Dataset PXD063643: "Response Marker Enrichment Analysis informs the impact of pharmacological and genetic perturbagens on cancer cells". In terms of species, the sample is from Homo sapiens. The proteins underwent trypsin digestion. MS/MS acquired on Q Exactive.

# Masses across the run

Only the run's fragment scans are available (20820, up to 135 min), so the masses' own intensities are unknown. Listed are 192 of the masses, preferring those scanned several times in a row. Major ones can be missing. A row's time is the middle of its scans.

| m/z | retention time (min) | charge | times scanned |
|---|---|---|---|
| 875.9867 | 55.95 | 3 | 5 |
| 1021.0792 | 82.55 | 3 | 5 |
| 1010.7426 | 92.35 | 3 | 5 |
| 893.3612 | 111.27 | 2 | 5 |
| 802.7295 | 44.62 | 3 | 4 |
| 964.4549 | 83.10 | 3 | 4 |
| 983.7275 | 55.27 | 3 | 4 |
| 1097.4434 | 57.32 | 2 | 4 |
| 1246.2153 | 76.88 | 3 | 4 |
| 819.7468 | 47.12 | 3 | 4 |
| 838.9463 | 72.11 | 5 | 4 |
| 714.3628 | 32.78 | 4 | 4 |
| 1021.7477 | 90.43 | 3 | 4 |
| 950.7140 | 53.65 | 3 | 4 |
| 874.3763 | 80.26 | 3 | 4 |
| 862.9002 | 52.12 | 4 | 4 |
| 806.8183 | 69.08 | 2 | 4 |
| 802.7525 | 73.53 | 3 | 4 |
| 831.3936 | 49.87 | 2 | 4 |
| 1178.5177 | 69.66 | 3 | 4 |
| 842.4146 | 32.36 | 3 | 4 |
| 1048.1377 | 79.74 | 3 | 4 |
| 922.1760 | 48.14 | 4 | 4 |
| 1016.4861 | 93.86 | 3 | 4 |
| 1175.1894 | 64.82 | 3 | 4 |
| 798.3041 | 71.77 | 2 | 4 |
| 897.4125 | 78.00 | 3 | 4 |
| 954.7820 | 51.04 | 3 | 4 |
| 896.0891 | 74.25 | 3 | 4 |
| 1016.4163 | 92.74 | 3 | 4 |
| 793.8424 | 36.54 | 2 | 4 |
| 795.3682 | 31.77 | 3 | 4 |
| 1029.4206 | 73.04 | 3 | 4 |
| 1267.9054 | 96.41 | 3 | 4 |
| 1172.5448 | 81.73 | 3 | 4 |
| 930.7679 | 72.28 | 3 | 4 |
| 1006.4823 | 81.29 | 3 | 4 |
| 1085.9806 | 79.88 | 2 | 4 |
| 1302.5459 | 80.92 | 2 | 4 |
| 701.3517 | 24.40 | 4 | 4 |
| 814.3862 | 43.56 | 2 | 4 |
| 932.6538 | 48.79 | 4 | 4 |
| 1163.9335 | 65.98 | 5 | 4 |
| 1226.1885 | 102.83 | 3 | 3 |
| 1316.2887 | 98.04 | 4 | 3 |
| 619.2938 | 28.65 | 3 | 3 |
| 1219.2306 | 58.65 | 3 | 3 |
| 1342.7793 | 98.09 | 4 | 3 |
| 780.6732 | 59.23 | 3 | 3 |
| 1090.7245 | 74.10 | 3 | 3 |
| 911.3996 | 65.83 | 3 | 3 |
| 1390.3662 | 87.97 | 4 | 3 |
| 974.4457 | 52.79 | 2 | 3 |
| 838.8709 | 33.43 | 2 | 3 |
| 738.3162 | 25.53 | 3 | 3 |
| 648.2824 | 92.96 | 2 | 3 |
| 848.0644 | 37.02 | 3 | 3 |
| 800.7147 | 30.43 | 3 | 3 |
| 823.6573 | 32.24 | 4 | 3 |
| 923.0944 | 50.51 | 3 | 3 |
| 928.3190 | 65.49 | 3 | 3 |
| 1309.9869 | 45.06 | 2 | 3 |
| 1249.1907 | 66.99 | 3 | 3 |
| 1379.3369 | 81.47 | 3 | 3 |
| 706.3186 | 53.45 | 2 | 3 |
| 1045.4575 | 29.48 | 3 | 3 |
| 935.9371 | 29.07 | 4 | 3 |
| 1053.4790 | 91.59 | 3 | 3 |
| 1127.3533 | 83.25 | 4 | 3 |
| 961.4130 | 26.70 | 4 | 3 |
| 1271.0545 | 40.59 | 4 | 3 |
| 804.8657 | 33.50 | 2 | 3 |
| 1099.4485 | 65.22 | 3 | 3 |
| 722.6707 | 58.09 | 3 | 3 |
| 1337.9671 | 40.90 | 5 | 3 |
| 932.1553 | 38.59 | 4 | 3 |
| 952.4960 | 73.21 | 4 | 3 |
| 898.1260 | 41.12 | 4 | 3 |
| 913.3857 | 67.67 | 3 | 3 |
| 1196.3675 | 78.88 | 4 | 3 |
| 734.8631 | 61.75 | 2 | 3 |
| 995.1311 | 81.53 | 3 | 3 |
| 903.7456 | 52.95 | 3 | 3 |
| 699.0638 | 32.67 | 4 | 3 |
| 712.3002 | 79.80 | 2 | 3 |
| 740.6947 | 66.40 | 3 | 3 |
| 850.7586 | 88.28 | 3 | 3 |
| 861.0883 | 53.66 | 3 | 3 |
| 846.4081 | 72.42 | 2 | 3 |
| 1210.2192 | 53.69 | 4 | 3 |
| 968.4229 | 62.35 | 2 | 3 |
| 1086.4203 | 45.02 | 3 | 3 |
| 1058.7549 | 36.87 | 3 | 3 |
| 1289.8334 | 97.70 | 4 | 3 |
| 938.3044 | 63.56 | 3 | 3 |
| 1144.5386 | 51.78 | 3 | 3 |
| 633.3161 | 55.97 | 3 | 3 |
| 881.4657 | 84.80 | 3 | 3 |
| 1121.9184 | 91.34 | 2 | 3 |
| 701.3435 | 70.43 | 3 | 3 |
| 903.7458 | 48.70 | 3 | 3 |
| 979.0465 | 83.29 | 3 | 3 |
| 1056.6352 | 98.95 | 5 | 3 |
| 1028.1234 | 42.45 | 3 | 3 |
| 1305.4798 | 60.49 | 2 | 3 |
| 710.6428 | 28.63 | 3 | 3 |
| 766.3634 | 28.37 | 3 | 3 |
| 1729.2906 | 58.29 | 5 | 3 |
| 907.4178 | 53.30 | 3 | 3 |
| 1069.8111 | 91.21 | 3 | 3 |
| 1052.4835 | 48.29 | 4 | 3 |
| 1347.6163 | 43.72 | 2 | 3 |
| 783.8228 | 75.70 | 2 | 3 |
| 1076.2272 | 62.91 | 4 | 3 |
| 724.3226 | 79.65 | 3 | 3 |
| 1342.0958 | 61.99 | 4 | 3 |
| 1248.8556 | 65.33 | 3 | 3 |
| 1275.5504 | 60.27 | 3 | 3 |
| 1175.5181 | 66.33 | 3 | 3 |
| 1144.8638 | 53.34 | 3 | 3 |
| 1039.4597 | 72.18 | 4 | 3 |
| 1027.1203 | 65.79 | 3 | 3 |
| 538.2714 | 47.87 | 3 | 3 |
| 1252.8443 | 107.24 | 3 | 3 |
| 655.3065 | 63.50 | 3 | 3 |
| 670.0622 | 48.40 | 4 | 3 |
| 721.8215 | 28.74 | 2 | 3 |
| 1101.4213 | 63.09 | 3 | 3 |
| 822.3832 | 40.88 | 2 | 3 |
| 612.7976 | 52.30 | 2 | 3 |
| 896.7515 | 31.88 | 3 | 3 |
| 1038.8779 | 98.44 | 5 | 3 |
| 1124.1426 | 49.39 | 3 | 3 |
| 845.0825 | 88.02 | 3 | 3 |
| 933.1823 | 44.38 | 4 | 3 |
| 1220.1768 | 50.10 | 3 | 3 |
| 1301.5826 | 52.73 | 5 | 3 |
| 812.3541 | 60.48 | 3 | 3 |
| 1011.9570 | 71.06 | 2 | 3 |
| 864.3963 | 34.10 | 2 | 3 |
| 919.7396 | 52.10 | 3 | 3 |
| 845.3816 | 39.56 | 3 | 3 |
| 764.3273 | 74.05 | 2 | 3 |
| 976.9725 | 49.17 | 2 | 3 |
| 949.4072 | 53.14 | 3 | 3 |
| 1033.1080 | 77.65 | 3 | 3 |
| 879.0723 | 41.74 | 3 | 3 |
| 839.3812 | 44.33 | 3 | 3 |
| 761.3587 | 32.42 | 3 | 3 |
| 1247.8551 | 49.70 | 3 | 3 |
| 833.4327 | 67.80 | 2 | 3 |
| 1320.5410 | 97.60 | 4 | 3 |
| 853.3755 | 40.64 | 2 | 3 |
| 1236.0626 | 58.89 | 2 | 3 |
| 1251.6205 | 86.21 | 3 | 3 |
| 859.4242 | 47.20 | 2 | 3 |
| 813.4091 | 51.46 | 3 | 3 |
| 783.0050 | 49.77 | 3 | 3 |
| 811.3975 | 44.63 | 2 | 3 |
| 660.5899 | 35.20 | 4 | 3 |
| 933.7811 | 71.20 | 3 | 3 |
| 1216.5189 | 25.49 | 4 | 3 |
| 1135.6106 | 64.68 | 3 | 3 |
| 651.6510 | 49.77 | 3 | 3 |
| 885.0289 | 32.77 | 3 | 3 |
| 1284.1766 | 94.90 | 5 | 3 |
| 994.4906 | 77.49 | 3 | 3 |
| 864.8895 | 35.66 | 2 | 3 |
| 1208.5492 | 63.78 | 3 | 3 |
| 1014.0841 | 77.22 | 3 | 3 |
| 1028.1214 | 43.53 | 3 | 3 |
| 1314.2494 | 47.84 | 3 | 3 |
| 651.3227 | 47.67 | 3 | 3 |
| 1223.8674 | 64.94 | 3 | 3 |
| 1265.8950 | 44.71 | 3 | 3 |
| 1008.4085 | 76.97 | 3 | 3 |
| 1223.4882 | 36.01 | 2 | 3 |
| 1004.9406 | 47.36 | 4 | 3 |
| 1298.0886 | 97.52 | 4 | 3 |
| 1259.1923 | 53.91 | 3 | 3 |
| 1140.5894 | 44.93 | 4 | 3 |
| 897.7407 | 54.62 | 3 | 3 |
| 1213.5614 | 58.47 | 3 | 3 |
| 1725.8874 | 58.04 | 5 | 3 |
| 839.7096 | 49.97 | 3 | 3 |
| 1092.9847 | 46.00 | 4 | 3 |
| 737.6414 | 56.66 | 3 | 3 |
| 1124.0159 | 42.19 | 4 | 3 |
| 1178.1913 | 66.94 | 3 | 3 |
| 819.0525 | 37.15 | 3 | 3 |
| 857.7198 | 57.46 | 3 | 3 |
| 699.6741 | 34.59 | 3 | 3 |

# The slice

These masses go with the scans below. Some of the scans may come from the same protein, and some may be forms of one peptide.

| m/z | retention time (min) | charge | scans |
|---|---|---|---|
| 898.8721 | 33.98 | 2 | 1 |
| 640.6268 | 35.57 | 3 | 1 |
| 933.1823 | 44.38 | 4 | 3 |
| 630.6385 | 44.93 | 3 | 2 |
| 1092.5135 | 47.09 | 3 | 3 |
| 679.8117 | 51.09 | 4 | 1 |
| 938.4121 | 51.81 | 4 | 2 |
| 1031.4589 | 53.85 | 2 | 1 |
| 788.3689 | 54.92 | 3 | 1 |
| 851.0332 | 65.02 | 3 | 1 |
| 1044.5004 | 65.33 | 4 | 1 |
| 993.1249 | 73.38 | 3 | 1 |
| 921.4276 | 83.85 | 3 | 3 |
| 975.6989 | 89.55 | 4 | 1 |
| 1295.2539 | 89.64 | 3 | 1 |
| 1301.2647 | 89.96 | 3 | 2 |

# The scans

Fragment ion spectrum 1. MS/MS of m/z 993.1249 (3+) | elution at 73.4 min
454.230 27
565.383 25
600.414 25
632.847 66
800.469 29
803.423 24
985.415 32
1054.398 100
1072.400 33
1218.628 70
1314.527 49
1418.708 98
Ion assignments: 1218.628 y10; 1418.708 y12 +AE; 1072.400 b9; 1314.527 b11 +LE; 1054.398 b9-H2O
Ranked matches: {"RDS[+79.9663]IC[+57.0215]SSVSLESSAAETQEEMLQVLK": 0.30, "RDSIC[+57.0215]SS[+79.9663]VSLESSAAETQEEMLQVLK": 0.10, "RDSIC[+57.0215]S[+79.9663]SVSLESSAAETQEEMLQVLK": 0.10}
These differ only in where the modification sits.
From: Golgin subfamily A member 3 (GOLGA3, Q08378), if the peptide is right

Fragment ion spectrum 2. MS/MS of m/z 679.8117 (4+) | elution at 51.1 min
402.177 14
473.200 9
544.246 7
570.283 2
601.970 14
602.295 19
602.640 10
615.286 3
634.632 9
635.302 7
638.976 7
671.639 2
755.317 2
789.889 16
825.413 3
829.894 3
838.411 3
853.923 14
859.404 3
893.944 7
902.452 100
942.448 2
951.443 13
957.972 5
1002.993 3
Ion assignments: 951.443 y17 2+; 634.632 y17 3+; 402.177 b3 +[+42.0106]-MDL; 473.200 b4 +A; 544.246 b5 +A; 615.286 b6 +A; 789.889 y14-H3PO4 2+; 829.894 y14-H2O 2+; 825.413 y15-H3PO4 2+; 853.923 y16-H3PO4 2+; 902.452 y17-H3PO4 2+; 942.448 y17-H2O 2+
Ranked matches: {"[+42.0106]-MDLAAAAEPGAGS[+79.9663]QHLEVRDEVAEK": 0.90}
From: DNA replication licensing factor MCM6 (MCM6, Q14566)

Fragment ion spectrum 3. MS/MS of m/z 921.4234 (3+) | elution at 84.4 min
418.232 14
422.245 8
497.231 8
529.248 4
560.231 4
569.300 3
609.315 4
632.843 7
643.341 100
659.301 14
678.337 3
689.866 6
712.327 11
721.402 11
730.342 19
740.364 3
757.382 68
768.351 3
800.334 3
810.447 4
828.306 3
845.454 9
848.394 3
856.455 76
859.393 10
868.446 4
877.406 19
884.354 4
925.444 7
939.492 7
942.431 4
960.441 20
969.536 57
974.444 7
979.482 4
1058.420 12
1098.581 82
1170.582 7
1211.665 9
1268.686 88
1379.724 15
Ion assignments: 418.232 y4; 643.341 y6 +PQ; 757.382 y7 +N; 856.455 y8 +V; 969.536 y9 +I; 1098.581 y10 +E; 1211.665 y11 +L; 1268.686 y12 +G; 828.306 b9; 740.364 y7-NH3; 1379.724 y13-NH3; 689.866 y13-H2O 2+; 845.454 y16-H3PO4 2+; 560.231 b7-H3PO4; 659.301 b8-H3PO4; 730.342 b9-H3PO4; 877.406 b10-H3PO4; 1058.420 b11-H3PO4
Ranked matches: {"S[+79.9663]SGTASSVAFT[+79.9663]PLQGLEIVNPQAAEK": 0.30, "SS[+79.9663]GTASSVAFT[+79.9663]PLQGLEIVNPQAAEK": 0.20, "SSGTAS[+79.9663]SVAFT[+79.9663]PLQGLEIVNPQAAEK": 0.15, "SSGT[+79.9663]ASSVAFT[+79.9663]PLQGLEIVNPQAAEK": 0.15}
These differ only in where the modification sits.
From: U4/U6 small nuclear ribonucleoprotein Prp31 (PRPF31, Q8WWY3)

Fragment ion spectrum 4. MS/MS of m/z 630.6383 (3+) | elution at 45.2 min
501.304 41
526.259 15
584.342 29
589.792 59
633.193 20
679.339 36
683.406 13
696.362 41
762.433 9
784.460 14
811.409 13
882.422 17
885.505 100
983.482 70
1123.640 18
Ion assignments: 501.304 y4; 882.422 y7 +TVT[+79.9663]; 983.482 y8 +T; 584.342 y5-H3PO4; 683.406 y6-H3PO4; 784.460 y7-H3PO4; 885.505 y8-H3PO4; 811.409 y14-H3PO4 2+; 696.362 b7-H3PO4
Ranked matches: {"GIS[+79.9663]QTNLITTVT[+79.9663]PEKK": 0.55, "GISQT[+79.9663]NLITTVT[+79.9663]PEKK": 0.30}
These differ only in where the modification sits.
From: Isoform 2 of Band 4.1-like protein 3 (EPB41L3, Q9Y2J2-2) (or a close relative)

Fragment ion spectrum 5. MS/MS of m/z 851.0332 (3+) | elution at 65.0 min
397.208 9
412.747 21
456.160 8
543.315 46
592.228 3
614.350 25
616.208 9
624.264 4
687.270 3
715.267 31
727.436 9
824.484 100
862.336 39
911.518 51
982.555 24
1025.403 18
Ion assignments: 543.315 y5; 614.350 y6 +A; 727.436 y7 +L; 824.484 y8 +P; 412.747 y8 2+; 911.518 y9 +S; 982.555 y10 +A; 616.208 b6-H3PO4; 715.267 b7-H3PO4; 862.336 b8-H3PO4; 1025.403 b9-H3PO4; 397.208 int. LAPD
Ranked matches: {"AGS[+79.9663]EEC[+57.0215]VFYTDETASPLAPDLAK": 0.90}
From: Protein MTSS 2 (MTSS2, Q765P7)

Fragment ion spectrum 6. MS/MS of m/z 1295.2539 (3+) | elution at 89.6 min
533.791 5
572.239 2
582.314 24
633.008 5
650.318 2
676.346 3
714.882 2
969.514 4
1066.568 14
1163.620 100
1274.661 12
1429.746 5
Ion assignments: 969.514 y8; 1066.568 y9 +P; 533.791 y9 2+; 1163.620 y10 +P; 582.314 y10 2+; 1274.661 y11-NH3; 676.346 int. PPPQQQ
Ranked matches: {"SVNEDDNPPS[+79.9663]PIGGDMMDSLISQLQPPPQQQPFPK": 0.30, "SVNEDDNPPSPIGGDMMDSLIS[+79.9663]QLQPPPQQQPFPK": 0.15, "SVNEDDNPPSPIGGDMMDS[+79.9663]LISQLQPPPQQQPFPK": 0.10}
These differ only in where the modification sits.
From: Mediator of RNA polymerase II transcription subunit 14 (MED14, O60244), if the peptide is right

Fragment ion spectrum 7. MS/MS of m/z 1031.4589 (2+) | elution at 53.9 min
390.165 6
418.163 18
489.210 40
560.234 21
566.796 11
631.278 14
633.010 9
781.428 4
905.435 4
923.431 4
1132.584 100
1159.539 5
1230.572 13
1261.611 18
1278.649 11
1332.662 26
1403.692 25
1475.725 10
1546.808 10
Ion assignments: no assignments
Ranked matches: no reliable match

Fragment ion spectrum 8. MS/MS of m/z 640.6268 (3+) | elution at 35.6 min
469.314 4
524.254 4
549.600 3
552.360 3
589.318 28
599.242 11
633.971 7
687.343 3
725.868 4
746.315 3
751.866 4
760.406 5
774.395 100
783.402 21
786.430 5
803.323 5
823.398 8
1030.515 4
Ion assignments: 599.242 y5; 746.315 y6 +F; 803.323 y7 +G; 469.314 b5; 786.430 b8 +TSE; 1030.515 b10 +ED; 552.360 b6-H2O
Ranked matches: {"KGGLLTSEEDSGFSTS[+79.9663]PK": 0.70, "KGGLLTSEEDSGFS[+79.9663]TSPK": 0.10, "KGGLLTSEEDSGFST[+79.9663]SPK": 0.10}
These differ only in where the modification sits.
From: Zinc finger protein 148 (ZNF148, Q9UQR1)

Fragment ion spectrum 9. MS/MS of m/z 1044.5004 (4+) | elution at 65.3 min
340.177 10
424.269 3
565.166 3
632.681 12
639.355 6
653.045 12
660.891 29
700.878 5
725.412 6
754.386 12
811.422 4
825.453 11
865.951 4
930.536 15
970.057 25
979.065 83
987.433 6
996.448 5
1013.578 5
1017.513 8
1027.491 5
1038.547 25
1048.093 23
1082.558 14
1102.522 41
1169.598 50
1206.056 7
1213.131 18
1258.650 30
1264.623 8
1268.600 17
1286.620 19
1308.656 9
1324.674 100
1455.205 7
Ion assignments: 660.891 y12 2+; 725.412 y13 2+ +E; 930.536 y17 2+; 979.065 y18 2+ +P; 653.045 y18 3+; 424.269 b4; 639.355 b6 +SQ; 970.057 y18-H2O 2+; 1013.578 y19-H3PO4 2+; 1258.650 y24-H3PO4 2+; 1027.491 b10-NH3
Ranked matches: {"RGPLSQNGSFGPS[+79.9663]PVSGGEC[+57.0215]S[+79.9663]PPLTVEPPVRPLSATLNR": 0.45, "RGPLSQNGS[+79.9663]FGPSPVSGGEC[+57.0215]S[+79.9663]PPLTVEPPVRPLSATLNR": 0.10}
These differ only in where the modification sits.
From: Transport and Golgi organization protein 1 homolog (MIA3, Q5JRA6), if the peptide is right

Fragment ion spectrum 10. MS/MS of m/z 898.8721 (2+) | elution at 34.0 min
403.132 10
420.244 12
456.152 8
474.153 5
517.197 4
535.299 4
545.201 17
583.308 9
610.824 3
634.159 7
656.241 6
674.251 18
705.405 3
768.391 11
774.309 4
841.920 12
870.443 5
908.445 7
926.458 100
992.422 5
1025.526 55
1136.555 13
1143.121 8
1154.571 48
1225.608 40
Ion assignments: 420.244 y4; 583.308 y5 +Y; 768.391 y7 +GQ; 926.458 y9 +GT; 1025.526 y10 +V; 1154.571 y11 +E; 1225.608 y12 +A; 908.445 y9-H2O; 1136.555 y11-H2O; 403.132 b4-H3PO4; 545.201 b6-H3PO4; 674.251 b7-H3PO4
Ranked matches: {"DS[+79.9663]MSAAEVGTGQYATTK": 0.60, "DSMS[+79.9663]AAEVGTGQYATTK": 0.35}
These differ only in where the modification sits.
From: Isoform 2 of Band 4.1-like protein 3 (EPB41L3, Q9Y2J2-2) (or a close relative)

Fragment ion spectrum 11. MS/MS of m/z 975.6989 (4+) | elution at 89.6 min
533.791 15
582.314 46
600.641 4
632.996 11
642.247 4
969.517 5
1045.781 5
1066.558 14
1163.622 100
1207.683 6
Ion assignments: 969.517 y8; 1066.558 y9 +P; 533.791 y9 2+; 1163.622 y10 +P; 582.314 y10 2+
Ranked matches: {"SVNEDDNPPS[+79.9663]PIGGDM[+15.9949]MDSLISQLQPPPQQQPFPK": 0.30, "SVNEDDNPPSPIGGDM[+15.9949]MDSLIS[+79.9663]QLQPPPQQQPFPK": 0.10, "SVNEDDNPPSPIGGDM[+15.9949]MDS[+79.9663]LISQLQPPPQQQPFPK": 0.05, "S[+79.9663]VNEDDNPPSPIGGDM[+15.9949]MDSLISQLQPPPQQQPFPK": 0.05}
These differ only in where the modification sits.
From: Mediator of RNA polymerase II transcription subunit 14 (MED14, O60244), if the peptide is right

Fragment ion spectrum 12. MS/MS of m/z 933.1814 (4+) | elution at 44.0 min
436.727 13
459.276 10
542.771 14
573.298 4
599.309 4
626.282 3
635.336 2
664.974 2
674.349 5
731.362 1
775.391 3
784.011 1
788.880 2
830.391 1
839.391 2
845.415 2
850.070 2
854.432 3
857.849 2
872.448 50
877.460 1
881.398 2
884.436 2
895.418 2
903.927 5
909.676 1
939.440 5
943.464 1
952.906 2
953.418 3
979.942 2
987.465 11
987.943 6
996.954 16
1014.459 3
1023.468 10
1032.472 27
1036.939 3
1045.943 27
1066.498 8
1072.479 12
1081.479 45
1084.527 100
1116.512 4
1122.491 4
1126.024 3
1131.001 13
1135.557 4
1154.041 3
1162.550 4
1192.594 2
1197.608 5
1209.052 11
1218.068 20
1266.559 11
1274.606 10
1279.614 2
Ion assignments: 573.298 y6; 674.349 y7 +T; 775.391 y8 +T; 872.448 y9 +P; 436.727 y9 2+; 987.465 y10 +D; 1084.527 y11 +P; 542.771 y11 2+; 1197.608 y12 +L; 599.309 y12 2+; 1032.472 y30 3+; 635.336 b5; 1135.557 b9; 1192.594 b10 +G; 1279.614 b11 +S; 952.906 b16 2+; 1045.943 b18 2+ +AD; 1081.479 b19 2+ +A; 1131.001 b20 2+ +V; 953.418 b26 3+; 854.432 y9-H2O; 1066.498 y11-H2O; 731.362 b6-H2O; 788.880 b14-H3PO4 2+; 839.391 b15-H3PO4 2+; 903.927 b16-H3PO4 2+; 939.440 b17-H3PO4 2+; 996.954 b18-H3PO4 2+; 1036.939 b18-H2O 2+; 1122.491 b20-NH3 2+; 1154.041 b22-H3PO4 2+; 1218.068 b23-H3PO4 2+; 1274.606 b24-H3PO4 2+; 626.282 int. PDPTTN
Ranked matches: {"KYTLENKEEGSLS[+79.9663]DTEADAVSGQLPDPTTNPSAGK": 0.70, "KYTLENKEEGS[+79.9663]LSDTEADAVSGQLPDPTTNPSAGK": 0.20}
These differ only in where the modification sits.
From: Leucine-rich repeat-containing protein 47 (LRRC47, Q8N1G4)

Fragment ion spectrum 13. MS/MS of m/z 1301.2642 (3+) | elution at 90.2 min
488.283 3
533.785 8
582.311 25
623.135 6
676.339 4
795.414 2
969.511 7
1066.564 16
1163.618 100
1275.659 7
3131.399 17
Ion assignments: 488.283 y4; 969.511 y8; 1066.564 y9 +P; 533.785 y9 2+; 1163.618 y10 +P; 582.311 y10 2+; 676.339 int. PPPQQQ
Ranked matches: {"SVNEDDNPPS[+79.9663]PIGGDM[+15.9949]MDSLISQLQPPPQQQPFPK via the M+2 peak": 0.25, "SVNEDDNPPSPIGGDM[+15.9949]MDSLIS[+79.9663]QLQPPPQQQPFPK via the M+2 peak": 0.15, "SVNEDDNPPSPIGGDM[+15.9949]MDS[+79.9663]LISQLQPPPQQQPFPK via the M+2 peak": 0.05, "S[+79.9663]VNEDDNPPSPIGGDMM[+15.9949]DSLISQLQPPPQQQPFPK via the M+2 peak": 0.05}
These differ only in where the modification sits.
From: Mediator of RNA polymerase II transcription subunit 14 (MED14, O60244), if the peptide is right

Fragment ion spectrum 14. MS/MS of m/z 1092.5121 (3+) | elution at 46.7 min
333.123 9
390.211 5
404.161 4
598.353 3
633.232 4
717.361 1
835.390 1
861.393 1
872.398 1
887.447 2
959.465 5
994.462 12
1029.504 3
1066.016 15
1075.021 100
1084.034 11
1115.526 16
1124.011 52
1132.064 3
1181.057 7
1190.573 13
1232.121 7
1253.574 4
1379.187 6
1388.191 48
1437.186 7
Ion assignments: 390.211 y3 +QSR; 994.462 y9; 1190.573 y11 +PV; 1124.011 y20 2+; 333.123 b3 +M[+15.9949]GQ; 404.161 b4 +A; 1029.504 b10; 861.393 y15-NH3 2+; 1075.021 y20-H3PO4 2+; 1181.057 b22-H2O 2+
Ranked matches: {"M[+15.9949]GQAPSQSLLPPAQDQPRS[+79.9663]PVPSAFSDQSR": 0.60}
From: Serine/arginine repetitive matrix protein 2 (SRRM2, Q9UQ35), if the peptide is right

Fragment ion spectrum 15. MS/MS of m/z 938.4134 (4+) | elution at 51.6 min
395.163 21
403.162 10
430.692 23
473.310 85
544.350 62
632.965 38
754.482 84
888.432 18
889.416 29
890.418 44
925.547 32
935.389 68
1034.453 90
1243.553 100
Ion assignments: 473.310 y4; 544.350 y5 +A; 754.482 y7 +PI; 925.547 y9 +GN; 1034.453 y18-H2O 2+
Ranked matches: {"YM[+15.9949]AENPTAGVVQEEEEDNLEY[+79.9663]DSDGNPIAPTKK via the M+1 peak": 0.25, "YM[+15.9949]AENPTAGVVQEEEEDNLEYDS[+79.9663]DGNPIAPTKK via the M+1 peak": 0.20, "YM[+15.9949]AENPT[+79.9663]AGVVQEEEEDNLEYDSDGNPIAPTKK via the M+1 peak": 0.10, "Y[+79.9663]M[+15.9949]AENPTAGVVQEEEEDNLEYDSDGNPIAPTKK via the M+1 peak": 0.05}
These differ only in where the modification sits.
From: ATP-dependent RNA helicase DDX42 (DDX42, Q86XP3), if the peptide is right

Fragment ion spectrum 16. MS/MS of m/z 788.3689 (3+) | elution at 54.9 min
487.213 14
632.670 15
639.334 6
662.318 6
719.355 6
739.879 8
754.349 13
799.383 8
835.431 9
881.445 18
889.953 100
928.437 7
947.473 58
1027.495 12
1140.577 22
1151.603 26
Ion assignments: 662.318 y5; 799.383 y6 +H; 928.437 y7 +E; 1027.495 y8 +V; 1140.577 y9 +I; 889.953 y14 2+; 947.473 y15 2+ +D; 881.445 y14-NH3 2+; 487.213 b4-H3PO4
Ranked matches: {"[+42.0106]-S[+79.9663]FIDPYQHIIVEHQYSHK": 0.90}
From: Cytosolic phospholipase A2 (PLA2G4A, P47712)

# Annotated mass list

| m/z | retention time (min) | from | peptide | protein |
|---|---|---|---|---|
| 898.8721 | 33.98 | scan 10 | DS[+79.9663]MSAAEVGTGQYATTK (site uncertain) | EPB41L3 (or a close relative) |
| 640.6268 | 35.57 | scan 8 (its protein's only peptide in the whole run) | KGGLLTSEEDSGFSTS[+79.9663]PK (site uncertain) | ZNF148 (rests on one peptide) |
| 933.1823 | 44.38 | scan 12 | KYTLENKEEGSLS[+79.9663]DTEADAVSGQLPDPTTNPSAGK (site uncertain) | LRRC47 |
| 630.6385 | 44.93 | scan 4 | GIS[+79.9663]QTNLITTVT[+79.9663]PEKK (site uncertain) | EPB41L3 (or a close relative) |
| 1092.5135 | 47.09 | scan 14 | M[+15.9949]GQAPSQSLLPPAQDQPRS[+79.9663]PVPSAFSDQSR (uncertain) | SRRM2, if the peptide is right |
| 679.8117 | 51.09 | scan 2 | [+42.0106]-MDLAAAAEPGAGS[+79.9663]QHLEVRDEVAEK | MCM6 |
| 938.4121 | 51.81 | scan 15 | YM[+15.9949]AENPTAGVVQEEEEDNLEY[+79.9663]DSDGNPIAPTKK via the M+1 peak (only a guess) | DDX42, if the peptide is right |
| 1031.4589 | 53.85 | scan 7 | no label | - |
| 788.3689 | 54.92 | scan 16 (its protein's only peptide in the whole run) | [+42.0106]-S[+79.9663]FIDPYQHIIVEHQYSHK | PLA2G4A (rests on one peptide) |
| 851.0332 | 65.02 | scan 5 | AGS[+79.9663]EEC[+57.0215]VFYTDETASPLAPDLAK | MTSS2 |
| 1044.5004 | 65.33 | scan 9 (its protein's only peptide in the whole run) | RGPLSQNGSFGPS[+79.9663]PVSGGEC[+57.0215]S[+79.9663]PPLTVEPPVRPLSATLNR (only a guess) | MIA3, if the peptide is right (rests on one peptide) |
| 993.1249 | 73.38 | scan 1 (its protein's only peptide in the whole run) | RDS[+79.9663]IC[+57.0215]SSVSLESSAAETQEEMLQVLK (only a guess) | GOLGA3, if the peptide is right (rests on one peptide) |
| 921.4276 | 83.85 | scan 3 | S[+79.9663]SGTASSVAFT[+79.9663]PLQGLEIVNPQAAEK (site uncertain) | PRPF31 |
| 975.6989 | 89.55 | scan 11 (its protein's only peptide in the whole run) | SVNEDDNPPS[+79.9663]PIGGDM[+15.9949]MDSLISQLQPPPQQQPFPK (only a guess) | MED14, if the peptide is right (rests on one peptide) |
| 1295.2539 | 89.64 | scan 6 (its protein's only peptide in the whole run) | SVNEDDNPPS[+79.9663]PIGGDMMDSLISQLQPPPQQQPFPK (only a guess) | MED14, if the peptide is right (rests on one peptide) |
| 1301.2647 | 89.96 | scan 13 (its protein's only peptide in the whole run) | SVNEDDNPPS[+79.9663]PIGGDM[+15.9949]MDSLISQLQPPPQQQPFPK via the M+2 peak (only a guess) | MED14, if the peptide is right (rests on one peptide) |

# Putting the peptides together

- Scans 4 and 10: 2 peptides of Isoform 2 of Band 4.1-like protein 3 (EPB41L3, Q9Y2J2-2). These scans cover residues 459-491 of its 865 residues. Each could also come from a close relative.